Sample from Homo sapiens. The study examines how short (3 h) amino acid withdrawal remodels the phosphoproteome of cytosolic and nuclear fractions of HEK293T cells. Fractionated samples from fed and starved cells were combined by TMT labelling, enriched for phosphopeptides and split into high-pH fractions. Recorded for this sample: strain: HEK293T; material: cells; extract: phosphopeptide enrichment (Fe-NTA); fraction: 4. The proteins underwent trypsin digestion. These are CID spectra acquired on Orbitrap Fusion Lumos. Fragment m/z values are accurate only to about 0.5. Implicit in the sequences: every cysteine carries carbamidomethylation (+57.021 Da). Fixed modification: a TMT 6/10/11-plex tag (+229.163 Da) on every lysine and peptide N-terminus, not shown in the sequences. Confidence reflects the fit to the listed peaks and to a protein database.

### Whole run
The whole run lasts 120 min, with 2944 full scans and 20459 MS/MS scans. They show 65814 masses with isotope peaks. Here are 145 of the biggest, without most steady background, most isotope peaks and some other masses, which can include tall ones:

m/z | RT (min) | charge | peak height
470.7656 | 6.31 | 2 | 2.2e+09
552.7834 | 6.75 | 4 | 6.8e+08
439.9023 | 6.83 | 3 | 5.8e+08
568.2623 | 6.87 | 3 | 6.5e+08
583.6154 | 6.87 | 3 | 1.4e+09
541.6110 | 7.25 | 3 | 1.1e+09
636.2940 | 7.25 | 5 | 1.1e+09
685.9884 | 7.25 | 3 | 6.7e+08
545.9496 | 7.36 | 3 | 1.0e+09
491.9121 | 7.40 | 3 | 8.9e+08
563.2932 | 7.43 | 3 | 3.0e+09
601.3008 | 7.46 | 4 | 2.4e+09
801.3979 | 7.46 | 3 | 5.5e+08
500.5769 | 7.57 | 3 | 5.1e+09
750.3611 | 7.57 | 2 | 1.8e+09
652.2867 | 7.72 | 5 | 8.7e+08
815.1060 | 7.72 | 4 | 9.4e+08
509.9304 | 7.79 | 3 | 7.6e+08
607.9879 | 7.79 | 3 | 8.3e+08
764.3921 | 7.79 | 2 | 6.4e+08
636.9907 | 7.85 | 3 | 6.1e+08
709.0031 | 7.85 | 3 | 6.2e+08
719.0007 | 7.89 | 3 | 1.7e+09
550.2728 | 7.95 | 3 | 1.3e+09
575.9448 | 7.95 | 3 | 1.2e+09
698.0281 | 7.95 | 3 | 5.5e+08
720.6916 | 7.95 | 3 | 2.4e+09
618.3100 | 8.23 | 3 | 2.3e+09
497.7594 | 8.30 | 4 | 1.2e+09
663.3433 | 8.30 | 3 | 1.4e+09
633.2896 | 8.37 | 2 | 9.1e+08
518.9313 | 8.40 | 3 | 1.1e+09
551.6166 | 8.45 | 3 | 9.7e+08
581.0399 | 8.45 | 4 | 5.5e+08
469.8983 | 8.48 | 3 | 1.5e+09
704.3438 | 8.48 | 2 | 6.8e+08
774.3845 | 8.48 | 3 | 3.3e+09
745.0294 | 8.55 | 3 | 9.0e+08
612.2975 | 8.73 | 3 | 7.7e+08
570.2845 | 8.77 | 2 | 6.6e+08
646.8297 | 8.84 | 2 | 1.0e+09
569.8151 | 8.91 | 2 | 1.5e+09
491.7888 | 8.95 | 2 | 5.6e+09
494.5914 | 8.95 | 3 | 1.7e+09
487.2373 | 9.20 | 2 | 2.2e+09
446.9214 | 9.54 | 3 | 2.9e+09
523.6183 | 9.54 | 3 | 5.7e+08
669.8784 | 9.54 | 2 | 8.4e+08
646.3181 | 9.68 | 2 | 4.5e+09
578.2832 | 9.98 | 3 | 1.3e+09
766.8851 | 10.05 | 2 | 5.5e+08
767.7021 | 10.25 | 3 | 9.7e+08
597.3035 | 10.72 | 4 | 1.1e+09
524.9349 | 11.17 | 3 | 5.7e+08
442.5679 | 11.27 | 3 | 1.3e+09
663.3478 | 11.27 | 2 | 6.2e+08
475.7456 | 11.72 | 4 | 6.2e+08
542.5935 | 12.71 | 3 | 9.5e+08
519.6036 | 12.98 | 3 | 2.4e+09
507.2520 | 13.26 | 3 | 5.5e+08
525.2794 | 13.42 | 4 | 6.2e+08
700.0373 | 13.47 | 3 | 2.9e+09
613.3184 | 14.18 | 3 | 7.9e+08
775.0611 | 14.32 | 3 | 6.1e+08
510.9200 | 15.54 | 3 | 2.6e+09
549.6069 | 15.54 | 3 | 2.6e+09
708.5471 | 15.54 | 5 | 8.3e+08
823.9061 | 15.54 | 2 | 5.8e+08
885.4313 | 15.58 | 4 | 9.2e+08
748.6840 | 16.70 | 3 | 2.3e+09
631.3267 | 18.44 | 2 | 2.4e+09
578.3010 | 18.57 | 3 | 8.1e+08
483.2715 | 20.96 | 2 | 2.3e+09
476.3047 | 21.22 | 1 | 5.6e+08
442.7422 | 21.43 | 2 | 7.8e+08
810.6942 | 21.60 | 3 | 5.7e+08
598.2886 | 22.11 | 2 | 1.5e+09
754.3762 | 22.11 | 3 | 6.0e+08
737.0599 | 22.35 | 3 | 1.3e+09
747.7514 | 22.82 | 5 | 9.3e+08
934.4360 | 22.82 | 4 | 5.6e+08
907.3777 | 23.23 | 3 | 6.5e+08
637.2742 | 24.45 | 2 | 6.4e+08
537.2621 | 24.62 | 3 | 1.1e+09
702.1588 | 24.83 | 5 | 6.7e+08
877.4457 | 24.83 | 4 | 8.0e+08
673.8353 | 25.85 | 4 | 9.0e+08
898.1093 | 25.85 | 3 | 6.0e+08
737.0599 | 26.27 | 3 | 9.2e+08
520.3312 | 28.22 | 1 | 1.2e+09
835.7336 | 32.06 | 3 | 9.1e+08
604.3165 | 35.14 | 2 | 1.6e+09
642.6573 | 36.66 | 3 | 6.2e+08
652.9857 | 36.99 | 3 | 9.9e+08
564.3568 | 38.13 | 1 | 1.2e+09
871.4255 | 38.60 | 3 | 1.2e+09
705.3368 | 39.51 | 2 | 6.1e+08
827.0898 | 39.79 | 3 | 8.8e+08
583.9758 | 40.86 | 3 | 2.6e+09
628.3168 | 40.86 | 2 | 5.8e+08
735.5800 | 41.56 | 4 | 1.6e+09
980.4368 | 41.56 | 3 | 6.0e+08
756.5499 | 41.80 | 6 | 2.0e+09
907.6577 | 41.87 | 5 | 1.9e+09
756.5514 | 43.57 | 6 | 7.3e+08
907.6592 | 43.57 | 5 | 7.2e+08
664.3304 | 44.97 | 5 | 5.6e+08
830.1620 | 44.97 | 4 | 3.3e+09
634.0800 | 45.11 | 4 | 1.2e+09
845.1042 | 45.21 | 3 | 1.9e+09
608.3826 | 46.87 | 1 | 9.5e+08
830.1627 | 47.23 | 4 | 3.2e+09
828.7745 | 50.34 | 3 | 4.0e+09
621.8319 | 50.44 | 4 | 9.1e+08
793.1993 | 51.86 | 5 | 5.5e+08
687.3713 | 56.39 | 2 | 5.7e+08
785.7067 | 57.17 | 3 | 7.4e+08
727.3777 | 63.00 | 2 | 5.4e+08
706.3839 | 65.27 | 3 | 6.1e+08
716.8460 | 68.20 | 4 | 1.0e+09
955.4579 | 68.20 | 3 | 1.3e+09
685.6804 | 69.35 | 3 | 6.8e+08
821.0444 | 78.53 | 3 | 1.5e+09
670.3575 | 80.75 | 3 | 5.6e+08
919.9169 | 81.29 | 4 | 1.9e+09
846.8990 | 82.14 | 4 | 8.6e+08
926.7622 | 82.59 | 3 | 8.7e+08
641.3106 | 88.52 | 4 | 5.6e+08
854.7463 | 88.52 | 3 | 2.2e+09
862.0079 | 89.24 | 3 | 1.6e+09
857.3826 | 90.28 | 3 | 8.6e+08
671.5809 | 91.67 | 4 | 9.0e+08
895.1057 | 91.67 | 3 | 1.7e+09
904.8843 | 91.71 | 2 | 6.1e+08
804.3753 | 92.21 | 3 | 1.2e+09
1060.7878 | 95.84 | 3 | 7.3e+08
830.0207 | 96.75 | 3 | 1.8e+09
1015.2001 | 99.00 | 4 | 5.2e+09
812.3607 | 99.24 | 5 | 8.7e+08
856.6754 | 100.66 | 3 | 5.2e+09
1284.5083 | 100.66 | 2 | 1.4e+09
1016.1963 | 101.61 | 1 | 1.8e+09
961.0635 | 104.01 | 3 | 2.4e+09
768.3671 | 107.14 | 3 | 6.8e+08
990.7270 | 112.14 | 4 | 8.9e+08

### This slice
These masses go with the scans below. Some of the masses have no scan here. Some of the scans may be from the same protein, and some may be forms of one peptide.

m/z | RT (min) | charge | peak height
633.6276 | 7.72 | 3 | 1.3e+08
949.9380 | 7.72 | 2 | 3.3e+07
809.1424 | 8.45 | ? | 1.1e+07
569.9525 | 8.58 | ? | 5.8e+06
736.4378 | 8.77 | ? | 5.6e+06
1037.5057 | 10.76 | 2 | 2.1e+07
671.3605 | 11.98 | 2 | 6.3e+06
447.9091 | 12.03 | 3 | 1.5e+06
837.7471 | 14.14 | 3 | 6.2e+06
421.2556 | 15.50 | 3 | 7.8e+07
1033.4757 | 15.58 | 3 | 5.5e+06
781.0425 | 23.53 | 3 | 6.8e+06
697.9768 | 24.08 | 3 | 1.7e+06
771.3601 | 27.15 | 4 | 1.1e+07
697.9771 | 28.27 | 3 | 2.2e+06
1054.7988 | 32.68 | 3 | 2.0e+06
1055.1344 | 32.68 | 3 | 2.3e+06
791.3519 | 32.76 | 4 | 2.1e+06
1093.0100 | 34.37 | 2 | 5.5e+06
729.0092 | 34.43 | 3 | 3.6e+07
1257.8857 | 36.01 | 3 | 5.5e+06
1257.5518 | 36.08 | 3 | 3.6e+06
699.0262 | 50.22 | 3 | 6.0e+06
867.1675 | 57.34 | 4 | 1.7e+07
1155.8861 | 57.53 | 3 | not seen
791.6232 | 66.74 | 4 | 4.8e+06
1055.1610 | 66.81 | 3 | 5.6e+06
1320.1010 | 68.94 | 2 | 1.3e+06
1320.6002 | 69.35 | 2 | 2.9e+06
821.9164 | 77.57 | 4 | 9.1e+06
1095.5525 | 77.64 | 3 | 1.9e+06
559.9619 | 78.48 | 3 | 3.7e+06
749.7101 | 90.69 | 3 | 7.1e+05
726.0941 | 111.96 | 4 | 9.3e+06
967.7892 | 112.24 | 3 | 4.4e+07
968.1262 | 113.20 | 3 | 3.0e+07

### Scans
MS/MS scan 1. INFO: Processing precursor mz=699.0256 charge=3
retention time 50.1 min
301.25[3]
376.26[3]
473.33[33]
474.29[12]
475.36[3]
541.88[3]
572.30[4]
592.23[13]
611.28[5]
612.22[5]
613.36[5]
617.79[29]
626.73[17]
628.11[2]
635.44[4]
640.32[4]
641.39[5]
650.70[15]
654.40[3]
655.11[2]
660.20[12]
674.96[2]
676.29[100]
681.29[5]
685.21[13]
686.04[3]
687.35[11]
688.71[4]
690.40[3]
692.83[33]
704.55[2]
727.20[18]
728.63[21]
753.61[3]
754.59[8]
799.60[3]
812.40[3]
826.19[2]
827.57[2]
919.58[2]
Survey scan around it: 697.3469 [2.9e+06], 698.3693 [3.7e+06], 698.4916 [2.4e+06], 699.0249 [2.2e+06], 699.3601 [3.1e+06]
Interpreted peaks: {"y1 +K": 376.26, "y2 +P": 473.33, "y3 +S(ph)": 640.32, "y4 +S": 727.20, "y8++": 572.30, "b1 +A": 301.25, "b10++": 592.23, "b11++ +S": 635.44, "b12++ +V": 685.21, "b12-H2O++": 676.29, "b11-H2O++ or b11-NH3++": 626.73, "y2 13C": 474.29}
Peptide: APAGPSLEETSVSS(ph)PK [90%]
From: HEAT repeat-containing protein 6 (HEATR6, Q6AI08)

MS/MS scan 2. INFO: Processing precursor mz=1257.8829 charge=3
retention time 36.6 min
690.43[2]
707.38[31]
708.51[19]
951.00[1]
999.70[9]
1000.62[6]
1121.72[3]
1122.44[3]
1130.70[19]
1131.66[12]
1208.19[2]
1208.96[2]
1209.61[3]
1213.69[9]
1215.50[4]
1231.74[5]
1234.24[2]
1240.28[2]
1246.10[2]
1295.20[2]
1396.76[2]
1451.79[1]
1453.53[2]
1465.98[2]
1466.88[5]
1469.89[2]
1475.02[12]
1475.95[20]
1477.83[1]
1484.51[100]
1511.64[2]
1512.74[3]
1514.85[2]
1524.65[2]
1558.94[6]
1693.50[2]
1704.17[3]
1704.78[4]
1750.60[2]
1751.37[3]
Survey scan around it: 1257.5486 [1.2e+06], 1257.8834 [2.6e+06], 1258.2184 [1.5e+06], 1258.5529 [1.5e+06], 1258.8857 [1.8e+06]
Interpreted peaks: {"y6": 707.38, "y14": 1511.64, "b17++": 999.70, "b19++ +FD": 1130.70, "b20++ +S(ph)": 1213.69, "b19-H2O++": 1121.72, "b21-H3PO4++": 1215.50, "y27-H2O++ or y27-NH3++": 1475.02, "y14 13C": 1512.74}
Peptide: LNSSSSSSSNSSNEREDFDS(ph)TSSSSSTPPLQPR with an M+1 precursor [20%] or LNSSSSSSSNSSNEREDFDST(ph)SSSSSTPPLQPR with an M+1 precursor [15%] or LNSSSSSSSNSSNEREDFDSTSSSSST(ph)PPLQPR with an M+1 precursor [10%] or LNSSSSSSSNSSNEREDFDSTSSSS(ph)STPPLQPR with an M+1 precursor [10%]
Localization is not certain.
From: Cullin-4B (CUL4B, Q13620), if the peptide is right

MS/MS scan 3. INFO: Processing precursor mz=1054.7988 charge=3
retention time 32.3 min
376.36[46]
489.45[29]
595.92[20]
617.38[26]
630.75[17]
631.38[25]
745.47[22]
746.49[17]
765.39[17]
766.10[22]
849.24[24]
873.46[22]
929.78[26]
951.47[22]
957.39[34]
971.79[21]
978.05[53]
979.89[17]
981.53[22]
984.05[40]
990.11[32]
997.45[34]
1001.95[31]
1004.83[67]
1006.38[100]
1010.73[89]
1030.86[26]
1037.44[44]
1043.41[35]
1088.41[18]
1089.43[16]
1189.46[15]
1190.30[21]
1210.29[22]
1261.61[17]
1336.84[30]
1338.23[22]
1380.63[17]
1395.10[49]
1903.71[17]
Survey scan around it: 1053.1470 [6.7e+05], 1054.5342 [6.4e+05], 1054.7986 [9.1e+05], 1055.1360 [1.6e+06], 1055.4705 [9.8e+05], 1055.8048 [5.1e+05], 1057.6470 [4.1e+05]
Interpreted peaks: {"y1 +K": 376.36, "y2 +L": 489.45, "y3 +Q": 617.38, "y4 +Q": 745.47, "y5 +Q": 873.46, "y6 +Q": 1001.95, "y7 +S": 1088.41, "y8 +T": 1189.46, "y9++ +A": 630.75, "y12++ +PTA": 765.39, "y13++ +S(ph)": 849.24, "y16++ +SSS": 979.89, "b7": 951.47}
Peptide: MAEESSSSS(ph)SSSS(ph)PTAATSQQQQLK [10%] or MAEESSSSSS(ph)SSS(ph)PTAATSQQQQLK [10%] or MAEESSSS(ph)SSSSS(ph)PTAATSQQQQLK [5%] or MAEESSSSSSS(ph)SS(ph)PTAATSQQQQLK [5%]
Localization is not certain.
From: Cullin-4B (CUL4B, Q13620), if the peptide is right

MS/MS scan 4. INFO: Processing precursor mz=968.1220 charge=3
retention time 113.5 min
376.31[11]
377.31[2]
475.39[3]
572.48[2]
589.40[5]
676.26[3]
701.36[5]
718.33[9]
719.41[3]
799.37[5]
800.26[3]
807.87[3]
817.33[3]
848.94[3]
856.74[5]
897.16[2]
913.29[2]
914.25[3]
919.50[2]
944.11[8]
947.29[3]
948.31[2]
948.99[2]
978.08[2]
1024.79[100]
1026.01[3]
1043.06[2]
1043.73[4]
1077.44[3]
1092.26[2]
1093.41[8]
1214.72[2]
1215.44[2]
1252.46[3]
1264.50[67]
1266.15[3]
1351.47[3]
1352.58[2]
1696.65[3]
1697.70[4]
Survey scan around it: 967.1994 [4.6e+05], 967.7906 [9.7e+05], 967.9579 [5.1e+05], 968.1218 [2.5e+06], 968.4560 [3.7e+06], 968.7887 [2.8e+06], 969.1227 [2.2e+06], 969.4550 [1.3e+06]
Interpreted peaks: {"y1 +K": 376.31, "y2 +V": 475.39, "y3 +N": 589.40, "y4 +E": 718.33, "y7 +EMV": 1077.44, "b5": 897.16, "b8 +PEE": 1252.46, "b9 +V": 1351.47, "b12++ +M(ox)DV": 856.74, "b13++ +L": 913.29, "b14++ +E": 978.08, "b16++ +MV": 1093.41, "b19++ +ENV": 1264.50, "y1 13C": 377.31, "y4 13C": 719.41, "b9 13C": 1352.58}
Peptide: Q(deam)QDS(ph)QPEEVM(ox)DVLEMVENVK [35%] or QQDS(ph)Q(deam)PEEVM(ox)DVLEMVENVK [30%] or QQ(deam)DS(ph)QPEEVM(ox)DVLEMVENVK [25%]
From: Pinin (PNN, Q9H307)

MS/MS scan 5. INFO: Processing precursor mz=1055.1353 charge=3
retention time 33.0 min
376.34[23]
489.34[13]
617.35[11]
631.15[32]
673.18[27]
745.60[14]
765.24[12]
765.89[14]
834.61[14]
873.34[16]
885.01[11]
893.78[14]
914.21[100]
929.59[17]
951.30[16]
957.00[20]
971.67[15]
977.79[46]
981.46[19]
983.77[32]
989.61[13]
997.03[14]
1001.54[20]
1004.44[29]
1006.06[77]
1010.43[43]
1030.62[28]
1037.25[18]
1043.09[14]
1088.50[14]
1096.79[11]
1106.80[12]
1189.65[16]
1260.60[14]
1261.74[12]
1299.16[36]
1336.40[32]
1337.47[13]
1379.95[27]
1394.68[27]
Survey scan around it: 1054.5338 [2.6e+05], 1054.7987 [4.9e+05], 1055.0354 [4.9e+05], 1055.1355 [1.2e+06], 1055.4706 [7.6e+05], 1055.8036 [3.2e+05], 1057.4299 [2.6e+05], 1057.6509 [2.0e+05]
Interpreted peaks: {"y1 +K": 376.34, "y2 +L": 489.34, "y3 +Q": 617.35, "y4 +Q": 745.60, "y5 +Q": 873.34, "y6 +Q": 1001.54, "y7 +S": 1088.50, "y8 +T": 1189.65, "y9 +A": 1260.60, "y9++": 631.15, "y12++ +PTA": 765.89, "y18++": 1106.80, "b7": 951.30, "b20-H3PO4++": 1096.79, "a8": 1010.43, "y9 13C": 1261.74}
Peptide: MAEESSSSS(ph)SSSS(ph)PTAATSQQQQLK with an M+1 precursor [10%] or MAEESSSSSS(ph)SSS(ph)PTAATSQQQQLK with an M+1 precursor [10%] or MAEESSSSSSS(ph)SS(ph)PTAATSQQQQLK with an M+1 precursor [10%] or MAEESSSSSSSS(ph)S(ph)PTAATSQQQQLK with an M+1 precursor [10%]
Localization is not certain.
From: Cullin-4B (CUL4B, Q13620), if the peptide is right

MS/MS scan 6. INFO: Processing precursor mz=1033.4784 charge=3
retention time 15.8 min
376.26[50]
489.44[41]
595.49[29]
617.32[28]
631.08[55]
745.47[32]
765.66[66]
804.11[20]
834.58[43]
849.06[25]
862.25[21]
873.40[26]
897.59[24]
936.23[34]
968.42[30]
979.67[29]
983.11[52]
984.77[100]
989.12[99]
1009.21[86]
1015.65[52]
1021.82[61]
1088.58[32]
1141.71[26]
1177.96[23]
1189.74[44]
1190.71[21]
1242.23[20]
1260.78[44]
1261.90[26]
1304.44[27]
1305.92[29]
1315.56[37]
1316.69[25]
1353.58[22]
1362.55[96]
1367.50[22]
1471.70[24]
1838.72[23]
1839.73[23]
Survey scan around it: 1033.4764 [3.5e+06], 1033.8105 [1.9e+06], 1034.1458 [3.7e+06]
Interpreted peaks: {"y1 +K": 376.26, "y2 +L": 489.44, "y3 +Q": 617.32, "y4 +Q": 745.47, "y5 +Q": 873.40, "y7 +SQ": 1088.58, "y8 +T": 1189.74, "y8++": 595.49, "y9 +A": 1260.78, "y9++": 631.08, "y12++ +PTA": 765.66, "y13++ +S(ph)": 849.06, "y15++ +SS": 936.23, "y16++ +S": 979.67, "b9": 1141.71, "b11 +SS": 1315.56, "b16": 1838.72, "b21++": 1177.96, "b23++ +QQ": 1305.92, "b24++ +L": 1362.55, "b6-H2O": 862.25, "b13-H3PO4": 1471.70, "y8 13C": 1190.71, "b11 13C": 1316.69, "b16 13C": 1839.73}
Peptide: M(ox)AEESSSSSSSSS(ph)PTAATSQQQQLK [60%] or M(ox)AEESSSSSSSS(ph)SPTAATSQQQQLK [5%] or M(ox)AEESSSSSSS(ph)SSPTAATSQQQQLK [5%]
Localization is not certain.
From: Cullin-4B (CUL4B, Q13620), if the peptide is right

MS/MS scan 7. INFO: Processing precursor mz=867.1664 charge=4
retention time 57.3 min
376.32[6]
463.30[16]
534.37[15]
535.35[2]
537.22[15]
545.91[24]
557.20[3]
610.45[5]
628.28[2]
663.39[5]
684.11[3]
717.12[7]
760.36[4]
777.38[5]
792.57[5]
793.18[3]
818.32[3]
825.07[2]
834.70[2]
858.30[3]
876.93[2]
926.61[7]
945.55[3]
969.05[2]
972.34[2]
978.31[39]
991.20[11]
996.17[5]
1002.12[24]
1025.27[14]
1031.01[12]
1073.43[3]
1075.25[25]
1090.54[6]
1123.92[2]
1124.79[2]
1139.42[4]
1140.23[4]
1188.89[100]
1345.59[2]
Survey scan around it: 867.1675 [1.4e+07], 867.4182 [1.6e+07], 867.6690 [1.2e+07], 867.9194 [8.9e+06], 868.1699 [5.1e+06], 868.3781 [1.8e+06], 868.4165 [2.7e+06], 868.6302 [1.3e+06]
Interpreted peaks: {"y1 +K": 376.32, "y2 +S": 463.30, "y3 +A": 534.37, "y4 +E": 663.39, "y5 +N": 777.38, "y8 +PSE": 1090.54, "y8++": 545.91, "y9++ +E": 610.45, "b13++": 876.93, "b15++ +VE": 991.20, "b18++ +S(ph)VE": 1188.89, "b21++ +PSE": 1345.59, "b23+++ +NE": 978.31, "b24+++ +A": 1002.12, "b25+++ +S": 1031.01, "b17-H3PO4++": 1075.25, "b18-H3PO4++": 1139.42, "y3 13C": 535.35}
Peptide: HVIADQEVMETNRVES(ph)VEPSENEASK [90%] or HVIADQEVMET(ph)NRVESVEPSENEASK [5%]
Localization is not certain.
From: Pinin (PNN, Q9H307)

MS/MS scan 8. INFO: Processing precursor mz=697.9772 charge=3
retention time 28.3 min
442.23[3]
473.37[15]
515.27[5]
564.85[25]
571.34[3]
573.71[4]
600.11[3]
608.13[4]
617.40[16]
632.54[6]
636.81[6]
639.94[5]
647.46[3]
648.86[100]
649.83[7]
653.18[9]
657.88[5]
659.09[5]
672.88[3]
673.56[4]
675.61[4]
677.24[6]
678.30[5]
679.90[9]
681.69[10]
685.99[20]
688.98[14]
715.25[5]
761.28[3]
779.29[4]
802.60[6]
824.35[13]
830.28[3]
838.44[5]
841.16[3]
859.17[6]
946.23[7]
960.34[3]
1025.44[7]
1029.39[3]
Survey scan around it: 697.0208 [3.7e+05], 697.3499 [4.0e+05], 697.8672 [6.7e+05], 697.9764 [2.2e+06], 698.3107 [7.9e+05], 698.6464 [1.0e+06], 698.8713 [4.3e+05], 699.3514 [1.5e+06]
Interpreted peaks: {"y7": 715.25, "y9 +GS": 859.17, "y10 +S": 946.23, "b6": 960.34, "b9++ +SVS": 617.40, "b11++ +GS": 688.98, "b5-H2O": 779.29, "b7-H2O": 1029.39, "b15-H3PO4++": 838.44, "y10++ or y5-H3PO4": 473.37}
Peptide: GYYSPYSVSGSGST(ph)AGSR [25%] or GYYSPYSVSGSGS(ph)TAGSR [25%] or GYYSPYSVSGSGSTAGS(ph)R [20%] or GYYSPYS(ph)VSGSGSTAGSR [10%]
Localization is not certain.
From: Plectin (PLEC, Q15149), if the peptide is right

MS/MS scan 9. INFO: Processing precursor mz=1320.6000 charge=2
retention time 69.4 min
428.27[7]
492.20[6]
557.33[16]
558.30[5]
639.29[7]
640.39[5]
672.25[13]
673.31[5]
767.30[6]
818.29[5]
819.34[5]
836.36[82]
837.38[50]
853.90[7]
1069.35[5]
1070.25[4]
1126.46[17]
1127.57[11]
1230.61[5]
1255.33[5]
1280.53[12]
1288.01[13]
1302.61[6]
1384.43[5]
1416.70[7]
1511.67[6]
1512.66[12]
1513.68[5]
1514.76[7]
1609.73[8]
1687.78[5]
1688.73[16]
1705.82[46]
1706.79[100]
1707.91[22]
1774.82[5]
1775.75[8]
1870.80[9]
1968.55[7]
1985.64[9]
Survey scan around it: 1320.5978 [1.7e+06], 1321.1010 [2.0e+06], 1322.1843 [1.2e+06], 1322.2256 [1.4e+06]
Interpreted peaks: {"y4": 428.27, "y5 +E": 557.33, "y6 +D": 672.25, "y11": 1069.35, "y12 +G": 1126.46, "y13 +E": 1255.33, "y17": 1511.67, "y19 +PP": 1705.82, "b2 +VY": 492.20, "b3 +F": 639.29, "b4 +Q": 767.30, "b11": 1384.43, "y19-H2O": 1687.78, "y19-NH3": 1688.73, "y20-H3PO4": 1774.82, "b5-H3PO4": 836.36, "b15-H2O": 1706.79, "y5 13C": 558.30, "y6 13C": 673.31, "b5-H3PO4 13C": 837.38, "y11 13C": 1070.25, "y12 13C": 1127.57, "b15-H2O 13C": 1707.91}
Peptide: VYFQS(ph)PPGAAGEGPGGADDEGPVR with an M+1 precursor [85%]
From: Protein phosphatase 1 regulatory subunit 14B (PPP1R14B, Q96C90)

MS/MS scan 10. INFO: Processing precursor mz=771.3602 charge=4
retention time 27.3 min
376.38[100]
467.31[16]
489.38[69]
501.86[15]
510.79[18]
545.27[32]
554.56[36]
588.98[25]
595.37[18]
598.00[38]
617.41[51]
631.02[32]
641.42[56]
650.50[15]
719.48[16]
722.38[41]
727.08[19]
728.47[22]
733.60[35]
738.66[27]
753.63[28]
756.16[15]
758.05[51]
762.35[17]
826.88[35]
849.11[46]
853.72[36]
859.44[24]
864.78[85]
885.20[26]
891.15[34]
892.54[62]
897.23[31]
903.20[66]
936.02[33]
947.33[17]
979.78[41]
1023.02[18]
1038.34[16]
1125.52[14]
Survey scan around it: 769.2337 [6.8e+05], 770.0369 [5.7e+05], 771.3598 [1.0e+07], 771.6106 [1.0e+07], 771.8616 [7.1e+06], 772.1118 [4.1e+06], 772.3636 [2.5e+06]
Interpreted peaks: {"y1 +K": 376.38, "y2 +L": 489.38, "y3 +Q": 617.41, "y8++": 595.37, "y9++ +A": 631.02, "y13++": 849.11, "y14++ +S": 892.54, "y15++ +S": 936.02, "y16++ +S": 979.78, "y17++ +S": 1023.02, "b8": 1038.34, "b9 +S": 1125.52, "b11++ +SS": 650.50, "b17++": 947.33, "b13-H3PO4++ or y4-NH3": 728.47}
Peptide: MAEESSSSSSSSS(ph)PTAATSQQQQLK [30%] or MAEESSSSSS(ph)SSSPTAATSQQQQLK [10%] or MAEESSSSSSSSSPT(ph)AATSQQQQLK [10%] or MAEESSSSSSS(ph)SSPTAATSQQQQLK [10%]
Localization is not certain.
From: Cullin-4B (CUL4B, Q13620), if the peptide is right

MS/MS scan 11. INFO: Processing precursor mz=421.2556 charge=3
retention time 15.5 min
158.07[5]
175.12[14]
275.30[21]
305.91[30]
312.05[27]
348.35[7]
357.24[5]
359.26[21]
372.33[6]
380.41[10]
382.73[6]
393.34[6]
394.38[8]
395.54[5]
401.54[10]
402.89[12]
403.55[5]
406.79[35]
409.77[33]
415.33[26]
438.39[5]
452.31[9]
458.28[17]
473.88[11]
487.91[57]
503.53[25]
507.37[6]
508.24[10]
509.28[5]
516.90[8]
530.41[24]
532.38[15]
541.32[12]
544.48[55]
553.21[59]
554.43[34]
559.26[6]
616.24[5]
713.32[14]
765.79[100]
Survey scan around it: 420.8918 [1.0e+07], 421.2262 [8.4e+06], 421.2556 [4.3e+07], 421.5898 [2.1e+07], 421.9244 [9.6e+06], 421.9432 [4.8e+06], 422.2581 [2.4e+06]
Interpreted peaks: {"y1 +R": 175.12, "y3 +AL": 359.26, "y4 +V": 458.28, "y5 +T": 559.26, "y6 +G": 616.24, "y7 +P": 713.32, "y7++": 357.24, "b1 +Y": 393.34, "b2++ +R": 275.30, "b5++ +PGT": 402.89, "b6++ +V": 452.31, "b7++ +A": 487.91, "b8++ +L": 544.48, "y1-NH3": 158.07, "y5-H2O": 541.32, "y7-H2O++": 348.35, "b2-NH3": 532.38, "precursor-H2O+++": 415.33}
Peptide: YRPGTVALR [99%]
From: Histone H3.3 (H3-3A, P84243) (or a close relative)

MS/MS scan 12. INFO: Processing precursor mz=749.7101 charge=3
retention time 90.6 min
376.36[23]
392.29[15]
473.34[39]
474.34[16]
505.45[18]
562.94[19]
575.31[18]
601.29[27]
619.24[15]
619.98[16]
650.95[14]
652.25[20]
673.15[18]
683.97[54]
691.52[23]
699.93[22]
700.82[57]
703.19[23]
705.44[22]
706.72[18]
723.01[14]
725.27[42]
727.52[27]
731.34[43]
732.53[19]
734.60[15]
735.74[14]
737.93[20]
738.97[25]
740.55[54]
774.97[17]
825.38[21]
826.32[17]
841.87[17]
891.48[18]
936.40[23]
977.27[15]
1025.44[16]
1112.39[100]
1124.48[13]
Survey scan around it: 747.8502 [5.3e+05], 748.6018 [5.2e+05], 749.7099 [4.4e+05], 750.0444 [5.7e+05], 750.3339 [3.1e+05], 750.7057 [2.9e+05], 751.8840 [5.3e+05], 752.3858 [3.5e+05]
Interpreted peaks: {"y1 +K": 376.36, "y3 +PQ": 601.29, "y9++": 700.82, "b7": 977.27, "b8 +F": 1124.48, "b9++ +L": 619.24, "b10++ +E": 683.97, "b11++ +L": 740.55, "b14++ +S(ph)PQ": 936.40, "y5-H3PO4++": 392.29, "b11-H2O++": 731.34, "b12-H3PO4++": 774.97, "y9-H2O++ or a5": 691.52}
Peptide: DVSSTEEFLELS(ph)PQK [90%]
From: Gigaxonin (GAN, Q9H2C0)

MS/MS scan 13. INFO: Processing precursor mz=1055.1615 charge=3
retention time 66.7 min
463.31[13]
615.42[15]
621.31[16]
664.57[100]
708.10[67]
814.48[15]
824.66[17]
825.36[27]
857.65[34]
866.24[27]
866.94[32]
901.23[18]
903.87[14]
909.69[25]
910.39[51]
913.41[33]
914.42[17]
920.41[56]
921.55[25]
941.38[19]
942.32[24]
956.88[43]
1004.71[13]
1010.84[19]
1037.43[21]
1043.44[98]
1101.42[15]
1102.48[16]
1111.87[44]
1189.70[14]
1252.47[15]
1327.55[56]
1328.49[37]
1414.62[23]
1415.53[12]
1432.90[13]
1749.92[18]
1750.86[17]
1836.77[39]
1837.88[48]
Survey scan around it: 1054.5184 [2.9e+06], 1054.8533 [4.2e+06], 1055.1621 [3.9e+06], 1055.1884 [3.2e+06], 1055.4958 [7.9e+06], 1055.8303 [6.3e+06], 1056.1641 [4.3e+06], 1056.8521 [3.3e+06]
Interpreted peaks: {"y2 +SK": 463.31, "y4 +SA": 621.31, "y7 +PDS": 920.41, "y8 +T(ph)": 1101.42, "y10 +PE": 1327.55, "y10++": 664.57, "y11 +S": 1414.62, "b5": 814.48, "b6 +V": 913.41, "b8 +FE": 1189.70, "b11 +DGA": 1432.90, "b13++ +DT": 825.36, "b14 +T": 1749.92, "b15 +S": 1836.77, "y10-H3PO4++": 615.42, "y5 or y11++": 708.10, "y14++ or b14-H2O++": 866.24, "b7-NH3 or y18-H2O++": 1043.44, "b6 13C": 914.42, "y7 13C": 921.55, "y10 13C": 1328.49, "y11 13C": 1415.53, "b14 13C": 1750.86, "b15 13C": 1837.88}
Peptide: QSQIQVFEDGADTTSPET(ph)PDSSASK [95%]
From: Dynactin subunit 1 (DCTN1, Q14203)

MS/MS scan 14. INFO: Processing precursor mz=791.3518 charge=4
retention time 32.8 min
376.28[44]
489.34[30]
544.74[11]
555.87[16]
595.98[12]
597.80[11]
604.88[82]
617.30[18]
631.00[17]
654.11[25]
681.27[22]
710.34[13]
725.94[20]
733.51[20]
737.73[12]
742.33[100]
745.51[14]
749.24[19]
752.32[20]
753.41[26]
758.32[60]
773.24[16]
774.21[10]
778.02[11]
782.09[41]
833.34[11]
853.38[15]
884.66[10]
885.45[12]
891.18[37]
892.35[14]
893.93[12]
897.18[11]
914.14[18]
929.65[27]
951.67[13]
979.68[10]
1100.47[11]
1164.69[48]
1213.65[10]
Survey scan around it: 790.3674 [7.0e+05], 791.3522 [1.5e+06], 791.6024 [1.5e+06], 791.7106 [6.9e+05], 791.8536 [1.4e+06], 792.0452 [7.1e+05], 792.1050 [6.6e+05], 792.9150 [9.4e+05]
Interpreted peaks: {"y1 +K": 376.28, "y2 +L": 489.34, "y3 +Q": 617.30, "y4 +Q": 745.51, "y9++": 631.00, "y16++": 979.68, "b8-H2O": 1100.47}
Peptide: MAEES(ph)SSSSSSSS(ph)PTAATSQQQQLK [10%] or MAEESS(ph)SSSSSSS(ph)PTAATSQQQQLK [10%] or MAEESSS(ph)SSSSSS(ph)PTAATSQQQQLK [5%]
Localization is not certain.
From: Cullin-4B (CUL4B, Q13620), if the peptide is right

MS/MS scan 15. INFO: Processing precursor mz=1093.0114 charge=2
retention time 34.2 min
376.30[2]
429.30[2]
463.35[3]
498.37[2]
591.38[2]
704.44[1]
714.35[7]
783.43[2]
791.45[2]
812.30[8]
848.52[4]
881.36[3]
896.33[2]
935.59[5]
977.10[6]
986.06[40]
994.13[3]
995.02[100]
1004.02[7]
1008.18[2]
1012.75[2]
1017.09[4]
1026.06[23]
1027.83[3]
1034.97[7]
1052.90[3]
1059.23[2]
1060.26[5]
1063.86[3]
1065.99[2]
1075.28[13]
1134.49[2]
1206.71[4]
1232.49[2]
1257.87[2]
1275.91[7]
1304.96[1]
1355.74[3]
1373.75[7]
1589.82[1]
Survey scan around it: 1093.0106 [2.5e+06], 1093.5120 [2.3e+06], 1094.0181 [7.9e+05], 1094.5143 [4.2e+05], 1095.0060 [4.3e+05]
Interpreted peaks: {"y1 +K": 376.30, "y2 +S": 463.35, "y3 +Q": 591.38, "y4 +L": 704.44, "y5 +S": 791.45, "y6 +G": 848.52, "y7 +S": 935.59, "y10 +LGT": 1206.71, "y11 +S(ph)": 1373.75, "y13 +TD": 1589.82, "b2 +AQ": 429.30, "b5 +S(ph)TD": 812.30, "y11-H3PO4": 1275.91, "y11-H2O": 1355.74, "b3-H3PO4": 498.37, "b5-H3PO4": 714.35, "b6-H3PO4": 881.36, "b7-NH3": 1075.28, "b9-H2O": 1232.49}
Peptide: AQS(ph)TDS(ph)LGTSGSLQSK [85%] or AQS(ph)TDSLGT(ph)SGSLQSK [10%]
Localization is not certain.
From: Rab GTPase-binding effector protein 1 (RABEP1, Q15276)

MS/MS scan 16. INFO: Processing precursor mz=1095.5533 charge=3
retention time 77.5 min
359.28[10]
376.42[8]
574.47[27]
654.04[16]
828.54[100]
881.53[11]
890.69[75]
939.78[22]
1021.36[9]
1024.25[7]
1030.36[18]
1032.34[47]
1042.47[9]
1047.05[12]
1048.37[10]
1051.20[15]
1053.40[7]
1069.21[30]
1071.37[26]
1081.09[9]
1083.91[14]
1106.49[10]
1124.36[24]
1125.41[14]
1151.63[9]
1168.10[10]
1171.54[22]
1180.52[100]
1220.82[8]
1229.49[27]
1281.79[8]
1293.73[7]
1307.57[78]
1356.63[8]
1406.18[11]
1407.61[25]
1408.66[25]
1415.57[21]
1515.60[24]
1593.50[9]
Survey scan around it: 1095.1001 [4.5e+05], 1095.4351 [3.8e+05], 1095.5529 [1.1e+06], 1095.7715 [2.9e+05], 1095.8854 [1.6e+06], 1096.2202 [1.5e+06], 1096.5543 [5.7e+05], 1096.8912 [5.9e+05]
Interpreted peaks: {"y1 +K": 376.42, "y3 +PT": 574.47, "y15++": 939.78, "y22++": 1229.49, "y25++ +EQD": 1415.57, "b1 +E": 359.28, "b5": 828.54, "b8 +GPA": 1053.40, "b9 +A": 1124.36, "b12 +PAD": 1407.61, "b24++": 1356.63, "y10-H3PO4++": 654.04, "y15-H3PO4++": 890.69, "y22-H3PO4++": 1180.52, "b24-H3PO4++": 1307.57, "b26-H3PO4++ or y25-H2O++": 1406.18, "b9 13C": 1125.41, "b12 13C": 1408.66}
Peptide: EPEQDGPAAPADGSTVESLPRPLS(ph)PTK [85%]
From: Apoptosis-stimulating of p53 protein 1 (PPP1R13B, Q96KQ4)

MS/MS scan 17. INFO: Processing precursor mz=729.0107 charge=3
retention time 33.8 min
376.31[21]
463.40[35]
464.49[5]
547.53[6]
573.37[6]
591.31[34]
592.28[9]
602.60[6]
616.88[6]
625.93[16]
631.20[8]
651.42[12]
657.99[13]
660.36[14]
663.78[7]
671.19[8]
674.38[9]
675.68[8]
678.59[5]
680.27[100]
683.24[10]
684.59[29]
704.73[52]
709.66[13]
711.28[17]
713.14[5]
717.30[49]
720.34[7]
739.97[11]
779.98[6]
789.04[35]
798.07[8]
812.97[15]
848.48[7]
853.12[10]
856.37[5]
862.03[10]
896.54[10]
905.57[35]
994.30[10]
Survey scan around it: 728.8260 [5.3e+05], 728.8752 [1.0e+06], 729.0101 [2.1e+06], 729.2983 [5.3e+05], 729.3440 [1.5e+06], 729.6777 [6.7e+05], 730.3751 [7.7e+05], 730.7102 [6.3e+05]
Interpreted peaks: {"y1 +K": 376.31, "y2 +S": 463.40, "y3 +Q": 591.31, "y4 +L": 704.73, "y6 +GS": 848.48, "y9++ +GTS": 547.53, "b9++": 625.93, "b13++": 798.07, "b14++ +Q": 862.03, "b15++ +S": 905.57, "y3-H2O": 573.37, "y11-H2O++": 678.59, "b4-NH3": 680.27, "b9-H2O++": 616.88, "b10-H2O++": 660.36, "b13-H2O++": 789.04, "b14-H3PO4++": 812.97, "b14-H2O++": 853.12, "b15-H3PO4++": 856.37, "b15-H2O++": 896.54, "y2 13C": 464.49, "y3 13C": 592.28}
Peptide: AQS(ph)TDS(ph)LGTSGSLQSK [20%] or AQST(ph)DS(ph)LGTSGSLQSK [10%] or AQSTDS(ph)LGTS(ph)GSLQSK [10%] or AQS(ph)TDSLGTS(ph)GSLQSK [5%]
Localization is not certain.
From: Rab GTPase-binding effector protein 1 (RABEP1, Q15276), if the peptide is right

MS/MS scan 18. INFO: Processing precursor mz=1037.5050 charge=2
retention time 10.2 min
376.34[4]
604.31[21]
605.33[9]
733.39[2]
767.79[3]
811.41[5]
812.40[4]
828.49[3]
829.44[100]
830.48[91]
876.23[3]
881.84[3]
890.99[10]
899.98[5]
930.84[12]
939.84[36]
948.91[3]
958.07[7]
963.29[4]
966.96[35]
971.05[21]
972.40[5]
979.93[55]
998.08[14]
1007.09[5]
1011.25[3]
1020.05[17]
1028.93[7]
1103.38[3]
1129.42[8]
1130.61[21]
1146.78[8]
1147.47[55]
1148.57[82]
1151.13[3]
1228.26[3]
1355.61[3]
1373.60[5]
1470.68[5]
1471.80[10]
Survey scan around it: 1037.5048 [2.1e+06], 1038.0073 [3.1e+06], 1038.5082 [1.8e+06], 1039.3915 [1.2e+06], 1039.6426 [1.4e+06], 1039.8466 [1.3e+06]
Interpreted peaks: {"y1 +K": 376.34, "y6": 829.44, "y7 +T": 930.84, "y12": 1470.68, "b4": 604.31, "b7 +GNT": 876.23, "b8 +S": 963.29, "y6-H2O": 811.41, "b10-H3PO4": 1147.47, "b4 13C": 605.33}
Peptide: SATDGNTST(ph)TPPTSAK [45%] or SATDGNTSTT(ph)PPTSAK [25%] or SATDGNTS(ph)TTPPTSAK [10%]
Localization is not certain.
From: Cullin-4B (CUL4B, Q13620)

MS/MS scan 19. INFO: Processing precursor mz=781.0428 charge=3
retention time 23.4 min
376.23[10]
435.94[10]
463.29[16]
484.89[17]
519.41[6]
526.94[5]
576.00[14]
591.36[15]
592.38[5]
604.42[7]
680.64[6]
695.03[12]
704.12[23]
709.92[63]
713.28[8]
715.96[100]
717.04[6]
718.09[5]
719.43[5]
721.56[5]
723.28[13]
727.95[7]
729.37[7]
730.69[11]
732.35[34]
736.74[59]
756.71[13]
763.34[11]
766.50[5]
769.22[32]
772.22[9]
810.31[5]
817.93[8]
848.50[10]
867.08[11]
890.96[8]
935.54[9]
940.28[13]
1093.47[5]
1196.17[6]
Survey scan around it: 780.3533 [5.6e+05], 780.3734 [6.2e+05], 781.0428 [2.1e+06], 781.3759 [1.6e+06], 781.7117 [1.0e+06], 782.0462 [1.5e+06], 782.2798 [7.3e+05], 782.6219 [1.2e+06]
Against scan 15, the neutral mass is about 156.10 Da heavier. Shared peaks include scan 15's y1, y2, y3, y6 and y7.
Interpreted peaks: {"y1 +K": 376.23, "y2 +S": 463.29, "y3 +Q": 591.36, "y6 +GSL": 848.50, "y7 +S": 935.54, "y9 +GT": 1093.47, "b6++": 484.89, "b10++": 704.12, "b15++": 940.28, "b6-H3PO4++": 435.94, "b8-H3PO4++": 576.00, "b9-H3PO4++": 604.42, "b10-H2O++": 695.03, "b13-H2O++": 810.31, "b14-H2O++": 867.08, "b15-H3PO4++": 890.96, "y3 13C": 592.38}
Peptide: RAQS(ph)TDS(ph)LGTSGSLQSK [60%] or RAQST(ph)DS(ph)LGTSGSLQSK [35%]
Localization is not certain.
From: Rab GTPase-binding effector protein 1 (RABEP1, Q15276)

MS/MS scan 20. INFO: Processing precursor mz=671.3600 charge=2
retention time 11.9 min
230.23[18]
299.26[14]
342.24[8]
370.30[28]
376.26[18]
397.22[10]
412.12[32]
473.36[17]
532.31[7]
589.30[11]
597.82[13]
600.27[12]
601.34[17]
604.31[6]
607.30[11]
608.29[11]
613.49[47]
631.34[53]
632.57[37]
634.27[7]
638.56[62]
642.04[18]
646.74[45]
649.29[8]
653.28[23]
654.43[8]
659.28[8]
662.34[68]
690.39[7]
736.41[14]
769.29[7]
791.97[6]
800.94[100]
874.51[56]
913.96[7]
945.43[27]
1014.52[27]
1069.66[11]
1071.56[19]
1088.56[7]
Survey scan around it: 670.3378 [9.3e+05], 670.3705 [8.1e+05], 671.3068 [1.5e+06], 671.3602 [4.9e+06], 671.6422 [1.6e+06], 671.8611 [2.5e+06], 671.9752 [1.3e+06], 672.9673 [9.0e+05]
Interpreted peaks: {"y1 +K": 376.26, "y3 +GV": 532.31, "y4 +G": 589.30, "y5 +T": 690.39, "y7 +PS": 874.51, "y8 +A": 945.43, "y8++": 473.36, "b1 +S(ph)": 397.22, "b2-H3PO4": 370.30, "b4-H2O": 634.27, "b7-H3PO4": 769.29, "precursor-H2O++": 662.34}
Peptide: S(ph)APSTGGVK [99%]
From: Histone H3.3 (H3-3A, P84243)

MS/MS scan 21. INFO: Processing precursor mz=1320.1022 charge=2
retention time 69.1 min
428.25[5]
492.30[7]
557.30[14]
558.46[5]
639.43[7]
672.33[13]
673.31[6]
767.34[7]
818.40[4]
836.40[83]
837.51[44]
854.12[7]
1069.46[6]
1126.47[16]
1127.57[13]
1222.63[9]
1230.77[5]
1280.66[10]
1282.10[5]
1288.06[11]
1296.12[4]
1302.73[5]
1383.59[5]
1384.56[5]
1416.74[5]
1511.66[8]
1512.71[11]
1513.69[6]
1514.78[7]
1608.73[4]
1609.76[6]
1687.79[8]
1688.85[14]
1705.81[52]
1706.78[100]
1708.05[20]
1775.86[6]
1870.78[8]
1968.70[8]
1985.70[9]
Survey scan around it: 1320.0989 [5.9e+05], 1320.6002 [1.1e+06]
Interpreted peaks: {"y4": 428.25, "y5 +E": 557.30, "y6 +D": 672.33, "y11": 1069.46, "y12 +G": 1126.47, "y15 +AGE": 1383.59, "y17 +GA": 1511.66, "y18 +P": 1608.73, "y19 +P": 1705.81, "b2 +VY": 492.30, "b3 +F": 639.43, "b4 +Q": 767.34, "b11": 1384.56, "b12 +E": 1513.69, "y19-H2O": 1687.79, "y19-NH3": 1688.85, "b5-H3PO4": 836.40, "b15-H2O": 1706.78, "y5 13C": 558.46, "y6 13C": 673.31, "b5-H3PO4 13C": 837.51, "y12 13C": 1127.57, "b12 13C": 1514.78}
Peptide: VYFQS(ph)PPGAAGEGPGGADDEGPVR [99%]
From: Protein phosphatase 1 regulatory subunit 14B (PPP1R14B, Q96C90)

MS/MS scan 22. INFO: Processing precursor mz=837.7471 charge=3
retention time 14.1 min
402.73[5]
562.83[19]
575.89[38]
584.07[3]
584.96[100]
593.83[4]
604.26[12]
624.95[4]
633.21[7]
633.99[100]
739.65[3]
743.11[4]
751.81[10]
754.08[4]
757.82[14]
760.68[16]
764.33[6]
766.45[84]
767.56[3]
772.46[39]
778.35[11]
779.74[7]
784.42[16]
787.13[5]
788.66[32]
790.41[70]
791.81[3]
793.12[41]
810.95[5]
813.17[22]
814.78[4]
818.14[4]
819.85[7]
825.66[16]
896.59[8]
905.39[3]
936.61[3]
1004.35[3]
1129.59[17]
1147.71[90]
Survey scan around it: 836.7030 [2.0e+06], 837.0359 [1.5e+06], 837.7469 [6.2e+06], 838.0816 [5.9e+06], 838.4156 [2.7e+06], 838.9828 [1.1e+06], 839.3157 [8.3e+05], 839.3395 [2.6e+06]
Interpreted peaks: {"y3++ +AKK": 402.73, "y7++": 633.99, "b4": 604.26, "y11-H3PO4++": 819.85, "y13-H3PO4++": 905.39, "y7-H3PO4++ or y12-H3PO4+++": 584.96}
Peptide: SATDGNTSTT(ph)PPTS(ph)AKK [15%] or SATDGNT(ph)STTPPTS(ph)AKK [10%] or SATDGNTS(ph)TTPPTS(ph)AKK [10%] or SATDGNTSTT(ph)PPT(ph)SAKK [10%]
Localization is not certain.
From: Cullin-4B (CUL4B, Q13620), if the peptide is right

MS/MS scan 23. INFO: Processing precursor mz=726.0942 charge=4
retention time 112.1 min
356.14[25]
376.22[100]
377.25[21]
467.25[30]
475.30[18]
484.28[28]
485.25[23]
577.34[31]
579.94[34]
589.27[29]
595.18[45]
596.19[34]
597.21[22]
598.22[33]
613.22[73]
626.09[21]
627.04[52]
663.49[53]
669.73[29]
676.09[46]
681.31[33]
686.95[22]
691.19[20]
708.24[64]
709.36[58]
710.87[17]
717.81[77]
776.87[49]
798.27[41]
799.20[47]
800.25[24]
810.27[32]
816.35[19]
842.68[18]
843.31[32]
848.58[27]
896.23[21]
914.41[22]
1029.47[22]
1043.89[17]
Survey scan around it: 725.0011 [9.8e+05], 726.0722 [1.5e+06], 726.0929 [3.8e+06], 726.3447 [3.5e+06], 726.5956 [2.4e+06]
Interpreted peaks: {"y1 +K": 376.22, "y2 +V": 475.30, "y3 +N": 589.27, "y10++": 710.87, "y11++ +M": 776.87, "b12++": 848.58, "b16-H3PO4++": 1043.89, "b5 or b13-H2O++": 896.23, "y1 13C": 377.25}
Peptide: QQDS(ph)QPEEVMDVLEM(ox)VENVK [80%] or QQDS(ph)QPEEVM(ox)DVLEMVENVK [5%]
Localization is not certain.
From: Pinin (PNN, Q9H307)

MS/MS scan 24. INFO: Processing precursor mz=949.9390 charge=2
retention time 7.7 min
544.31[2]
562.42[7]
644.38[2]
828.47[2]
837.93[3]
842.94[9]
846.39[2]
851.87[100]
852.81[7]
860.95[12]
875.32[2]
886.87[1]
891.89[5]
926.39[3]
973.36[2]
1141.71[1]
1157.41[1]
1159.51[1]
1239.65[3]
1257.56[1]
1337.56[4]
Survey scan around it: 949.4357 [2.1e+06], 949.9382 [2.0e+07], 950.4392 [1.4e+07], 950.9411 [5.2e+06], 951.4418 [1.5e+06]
Interpreted peaks: {"y3 +GEK": 562.42, "y6 +S(ph)ED": 973.36, "b2 +GK": 644.38, "b4 +S(ph)D": 926.39, "b7 +S(ph)ED": 1337.56, "y3-H2O": 544.31, "y6-H3PO4": 875.32, "y8-H3PO4": 1157.41, "b4-H3PO4": 828.47, "b7-H3PO4": 1239.65}
Peptide: GKS(ph)DS(ph)EDGEK [90%]
From: AP-3 complex subunit beta-1 (AP3B1, O00203)

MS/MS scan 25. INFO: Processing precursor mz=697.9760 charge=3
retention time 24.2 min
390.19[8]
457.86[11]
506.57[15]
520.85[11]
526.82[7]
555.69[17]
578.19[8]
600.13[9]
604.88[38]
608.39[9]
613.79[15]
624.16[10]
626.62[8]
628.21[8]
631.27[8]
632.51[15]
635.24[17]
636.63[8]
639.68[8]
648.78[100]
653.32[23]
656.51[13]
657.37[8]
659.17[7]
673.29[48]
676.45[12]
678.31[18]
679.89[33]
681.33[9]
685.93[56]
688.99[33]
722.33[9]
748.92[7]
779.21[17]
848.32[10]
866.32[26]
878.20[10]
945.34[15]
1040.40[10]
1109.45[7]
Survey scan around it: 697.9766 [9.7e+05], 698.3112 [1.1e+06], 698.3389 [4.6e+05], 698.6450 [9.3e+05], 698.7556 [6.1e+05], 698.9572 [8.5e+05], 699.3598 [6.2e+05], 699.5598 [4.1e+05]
Interpreted peaks: {"y6": 578.19, "y7 +G": 635.24, "y8 +S": 722.33, "y10 +SG": 866.32, "y12++ +SV": 526.82, "b6": 1040.40, "b6++": 520.85, "b10++": 685.93, "y10-H2O": 848.32, "b7-H2O": 1109.45, "b10-H3PO4++": 636.63, "b12-H2O++": 748.92, "y13++ or b9-H3PO4++": 608.39, "y9 or b5-H3PO4": 779.21}
Peptide: GYYS(ph)PYSVSGSGSTAGSR [40%] or GYY(ph)SPYSVSGSGSTAGSR [30%] or GY(ph)YSPYSVSGSGSTAGSR [20%]
Localization is not certain.
From: Plectin (PLEC, Q15149)

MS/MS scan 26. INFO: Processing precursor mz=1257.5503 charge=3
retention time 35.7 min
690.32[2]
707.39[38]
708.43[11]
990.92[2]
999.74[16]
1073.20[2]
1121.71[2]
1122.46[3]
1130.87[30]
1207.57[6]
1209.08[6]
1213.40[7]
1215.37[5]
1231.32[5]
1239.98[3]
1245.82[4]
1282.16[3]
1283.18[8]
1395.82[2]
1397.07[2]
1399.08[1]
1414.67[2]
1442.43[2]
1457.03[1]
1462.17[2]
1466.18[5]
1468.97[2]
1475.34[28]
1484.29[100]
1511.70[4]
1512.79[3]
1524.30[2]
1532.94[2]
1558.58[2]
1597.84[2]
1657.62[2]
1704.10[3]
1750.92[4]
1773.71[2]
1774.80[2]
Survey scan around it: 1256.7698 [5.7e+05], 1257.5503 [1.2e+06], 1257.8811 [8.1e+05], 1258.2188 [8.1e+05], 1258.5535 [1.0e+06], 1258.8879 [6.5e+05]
Interpreted peaks: {"y6": 707.39, "y14": 1511.70, "y16 +FD": 1773.71, "y21++": 1209.08, "b17++": 999.74, "b19++ +FD": 1130.87, "b19-H2O++": 1121.71, "y6 13C": 708.43, "y14 13C": 1512.79, "y16 13C": 1774.80}
Peptide: LNSSSSSSSNSSNEREDFDSTSSSSST(ph)PPLQPR [15%] or LNSSSSSSSNSSNEREDFDS(ph)TSSSSSTPPLQPR [10%] or LNSSSSSSSNSSNEREDFDSTSSSS(ph)STPPLQPR [10%] or LNSSSSSSSNSSNEREDFDSTSS(ph)SSSTPPLQPR [10%]
Localization is not certain.
From: Cullin-4B (CUL4B, Q13620), if the peptide is right

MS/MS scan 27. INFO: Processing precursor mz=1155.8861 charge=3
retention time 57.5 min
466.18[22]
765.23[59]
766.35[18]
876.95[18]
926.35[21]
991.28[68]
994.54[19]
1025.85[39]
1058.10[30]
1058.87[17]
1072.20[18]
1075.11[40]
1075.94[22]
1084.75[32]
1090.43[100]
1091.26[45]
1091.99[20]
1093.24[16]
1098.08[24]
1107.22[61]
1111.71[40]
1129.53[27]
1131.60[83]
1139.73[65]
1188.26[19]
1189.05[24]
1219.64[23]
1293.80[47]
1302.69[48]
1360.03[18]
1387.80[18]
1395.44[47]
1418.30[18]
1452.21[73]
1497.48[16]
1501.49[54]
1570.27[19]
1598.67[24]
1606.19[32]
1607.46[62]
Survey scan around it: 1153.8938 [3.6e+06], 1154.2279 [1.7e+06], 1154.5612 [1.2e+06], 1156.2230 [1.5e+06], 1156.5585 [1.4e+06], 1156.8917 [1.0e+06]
Same neutral mass as scan 7, in a different charge state and at about the same time. The peaks in common include scan 7's b13++, b15++, b18++ and y8.
Interpreted peaks: {"y8": 1090.43, "y9 +E": 1219.64, "y17++": 1107.22, "b2 +HV": 466.18, "b5 +IAD": 765.23, "b13++": 876.95, "b15++ +VE": 991.28, "b18++ +S(ph)VE": 1189.05, "y22-H3PO4++": 1360.03, "b16-H3PO4++": 1025.85, "b18-H3PO4++": 1139.73, "b14++ or y14-H2O++": 926.35, "b5 13C": 766.35, "y8 13C": 1091.26}
Peptide: HVIADQEVMETNRVES(ph)VEPSENEASK [90%]
From: Pinin (PNN, Q9H307)

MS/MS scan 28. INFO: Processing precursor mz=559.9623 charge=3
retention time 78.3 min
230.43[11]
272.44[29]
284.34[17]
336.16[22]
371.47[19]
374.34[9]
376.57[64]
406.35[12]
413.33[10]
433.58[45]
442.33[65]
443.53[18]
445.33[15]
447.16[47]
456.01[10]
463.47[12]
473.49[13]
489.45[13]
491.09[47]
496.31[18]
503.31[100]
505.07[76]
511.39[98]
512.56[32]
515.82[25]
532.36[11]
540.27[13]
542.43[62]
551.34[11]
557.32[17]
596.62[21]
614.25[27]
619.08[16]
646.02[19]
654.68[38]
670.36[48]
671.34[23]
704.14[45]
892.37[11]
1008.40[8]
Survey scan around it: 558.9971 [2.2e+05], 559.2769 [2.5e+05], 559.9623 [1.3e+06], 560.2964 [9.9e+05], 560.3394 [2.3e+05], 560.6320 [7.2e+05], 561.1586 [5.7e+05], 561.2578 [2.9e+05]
Interpreted peaks: no assignments
Peptide: no reliable match

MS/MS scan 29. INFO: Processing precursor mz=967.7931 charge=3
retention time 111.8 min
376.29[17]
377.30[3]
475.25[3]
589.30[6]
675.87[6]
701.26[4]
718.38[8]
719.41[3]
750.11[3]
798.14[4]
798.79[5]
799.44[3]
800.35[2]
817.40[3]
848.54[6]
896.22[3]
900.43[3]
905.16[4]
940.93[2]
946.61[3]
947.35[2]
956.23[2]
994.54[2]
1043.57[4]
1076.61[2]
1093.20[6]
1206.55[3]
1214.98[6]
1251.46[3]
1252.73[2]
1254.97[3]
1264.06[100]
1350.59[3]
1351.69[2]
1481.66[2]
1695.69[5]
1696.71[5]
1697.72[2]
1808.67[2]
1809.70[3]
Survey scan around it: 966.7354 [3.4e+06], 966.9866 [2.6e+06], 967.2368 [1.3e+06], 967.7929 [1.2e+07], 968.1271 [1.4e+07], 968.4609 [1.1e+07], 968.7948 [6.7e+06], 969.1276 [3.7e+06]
Interpreted peaks: {"y1 +K": 376.29, "y2 +V": 475.25, "y3 +N": 589.30, "y4 +E": 718.38, "y5 +V": 817.40, "y8 +LEM(ox)": 1206.55, "b5": 896.22, "b8 +PEE": 1251.46, "b9 +V": 1350.59, "b10 +M": 1481.66, "b11++ +D": 798.79, "b12 +V": 1695.69, "b12++": 848.54, "b13 +L": 1808.67, "b13++": 905.16, "y4-NH3": 701.26, "b5-H3PO4": 798.14, "b16-H3PO4++": 1043.57, "y1 13C": 377.30, "y4 13C": 719.41, "b9 13C": 1351.69, "b12 13C": 1696.71, "b13 13C": 1809.70}
Peptide: QQDS(ph)QPEEVMDVLEM(ox)VENVK [99%]
From: Pinin (PNN, Q9H307)

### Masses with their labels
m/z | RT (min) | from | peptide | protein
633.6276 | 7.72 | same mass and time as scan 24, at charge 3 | GKS(ph)DS(ph)EDGEK | AP3B1
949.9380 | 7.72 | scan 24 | GKS(ph)DS(ph)EDGEK | AP3B1
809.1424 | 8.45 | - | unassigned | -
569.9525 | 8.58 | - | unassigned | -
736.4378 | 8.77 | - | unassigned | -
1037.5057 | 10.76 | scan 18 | SATDGNTST(ph)TPPTSAK (site uncertain) | CUL4B
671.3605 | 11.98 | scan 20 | S(ph)APSTGGVK | H3-3A
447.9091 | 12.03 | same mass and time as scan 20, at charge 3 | S(ph)APSTGGVK | H3-3A
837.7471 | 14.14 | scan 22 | SATDGNTSTT(ph)PPTS(ph)AKK (only a guess) | CUL4B, if the peptide is right
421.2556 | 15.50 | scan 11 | YRPGTVALR | H3-3A (or a close relative)
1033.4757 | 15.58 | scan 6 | M(ox)AEESSSSSSSSS(ph)PTAATSQQQQLK (uncertain) | CUL4B, if the peptide is right
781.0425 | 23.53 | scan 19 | RAQS(ph)TDS(ph)LGTSGSLQSK (site uncertain) | RABEP1
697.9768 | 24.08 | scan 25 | GYYS(ph)PYSVSGSGSTAGSR (site uncertain) | PLEC
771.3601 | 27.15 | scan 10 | MAEESSSSSSSSS(ph)PTAATSQQQQLK (only a guess) | CUL4B, if the peptide is right
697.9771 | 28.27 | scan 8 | GYYSPYSVSGSGST(ph)AGSR (only a guess) | PLEC, if the peptide is right
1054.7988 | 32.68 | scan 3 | MAEESSSSS(ph)SSSS(ph)PTAATSQQQQLK (only a guess) | CUL4B, if the peptide is right
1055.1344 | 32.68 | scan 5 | MAEESSSSS(ph)SSSS(ph)PTAATSQQQQLK with an M+1 precursor (only a guess) | CUL4B, if the peptide is right
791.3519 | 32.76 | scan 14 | MAEES(ph)SSSSSSSS(ph)PTAATSQQQQLK (only a guess) | CUL4B, if the peptide is right
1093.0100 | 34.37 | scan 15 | AQS(ph)TDS(ph)LGTSGSLQSK (site uncertain) | RABEP1
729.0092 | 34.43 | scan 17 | AQS(ph)TDS(ph)LGTSGSLQSK (only a guess) | RABEP1, if the peptide is right
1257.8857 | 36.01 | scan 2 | LNSSSSSSSNSSNEREDFDS(ph)TSSSSSTPPLQPR with an M+1 precursor (only a guess) | CUL4B, if the peptide is right
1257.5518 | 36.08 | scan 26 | LNSSSSSSSNSSNEREDFDSTSSSSST(ph)PPLQPR (only a guess) | CUL4B, if the peptide is right
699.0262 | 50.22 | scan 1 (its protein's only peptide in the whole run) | APAGPSLEETSVSS(ph)PK | HEATR6 (rests on one peptide)
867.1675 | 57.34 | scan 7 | HVIADQEVMETNRVES(ph)VEPSENEASK (site uncertain) | PNN
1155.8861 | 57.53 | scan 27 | HVIADQEVMETNRVES(ph)VEPSENEASK | PNN
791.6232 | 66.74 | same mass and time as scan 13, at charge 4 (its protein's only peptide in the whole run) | QSQIQVFEDGADTTSPET(ph)PDSSASK | DCTN1 (rests on one peptide)
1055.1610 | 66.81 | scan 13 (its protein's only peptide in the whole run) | QSQIQVFEDGADTTSPET(ph)PDSSASK | DCTN1 (rests on one peptide)
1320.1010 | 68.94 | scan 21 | VYFQS(ph)PPGAAGEGPGGADDEGPVR | PPP1R14B
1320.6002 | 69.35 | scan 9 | VYFQS(ph)PPGAAGEGPGGADDEGPVR with an M+1 precursor | PPP1R14B
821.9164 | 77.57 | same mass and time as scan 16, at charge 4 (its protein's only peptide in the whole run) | EPEQDGPAAPADGSTVESLPRPLS(ph)PTK | PPP1R13B (rests on one peptide)
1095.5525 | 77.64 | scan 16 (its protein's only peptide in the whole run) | EPEQDGPAAPADGSTVESLPRPLS(ph)PTK | PPP1R13B (rests on one peptide)
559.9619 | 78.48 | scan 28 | unassigned | -
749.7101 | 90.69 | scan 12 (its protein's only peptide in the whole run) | DVSSTEEFLELS(ph)PQK | GAN (rests on one peptide)
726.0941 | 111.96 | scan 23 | QQDS(ph)QPEEVMDVLEM(ox)VENVK (site uncertain) | PNN
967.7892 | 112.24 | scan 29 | QQDS(ph)QPEEVMDVLEM(ox)VENVK | PNN
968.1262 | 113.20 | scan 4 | Q(deam)QDS(ph)QPEEVM(ox)DVLEMVENVK (uncertain) | PNN

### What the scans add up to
- Scans 4, 7, 23, 27 and 29: 2 peptides of Pinin (PNN, Q9H307). These scans cover residues 378-423 of its 717 residues.
- Scans 11 and 20: 2 peptides of Histone H3.3 (H3-3A, P84243). These scans cover residues 29-37 and 42-50 of its 136 residues. 1 of the peptides could also come from a close relative.
- Scans 15 and 19: 2 peptides of Rab GTPase-binding effector protein 1 (RABEP1, Q15276). These scans cover residues 404-420 of its 862 residues. Scan 17 may belong here too.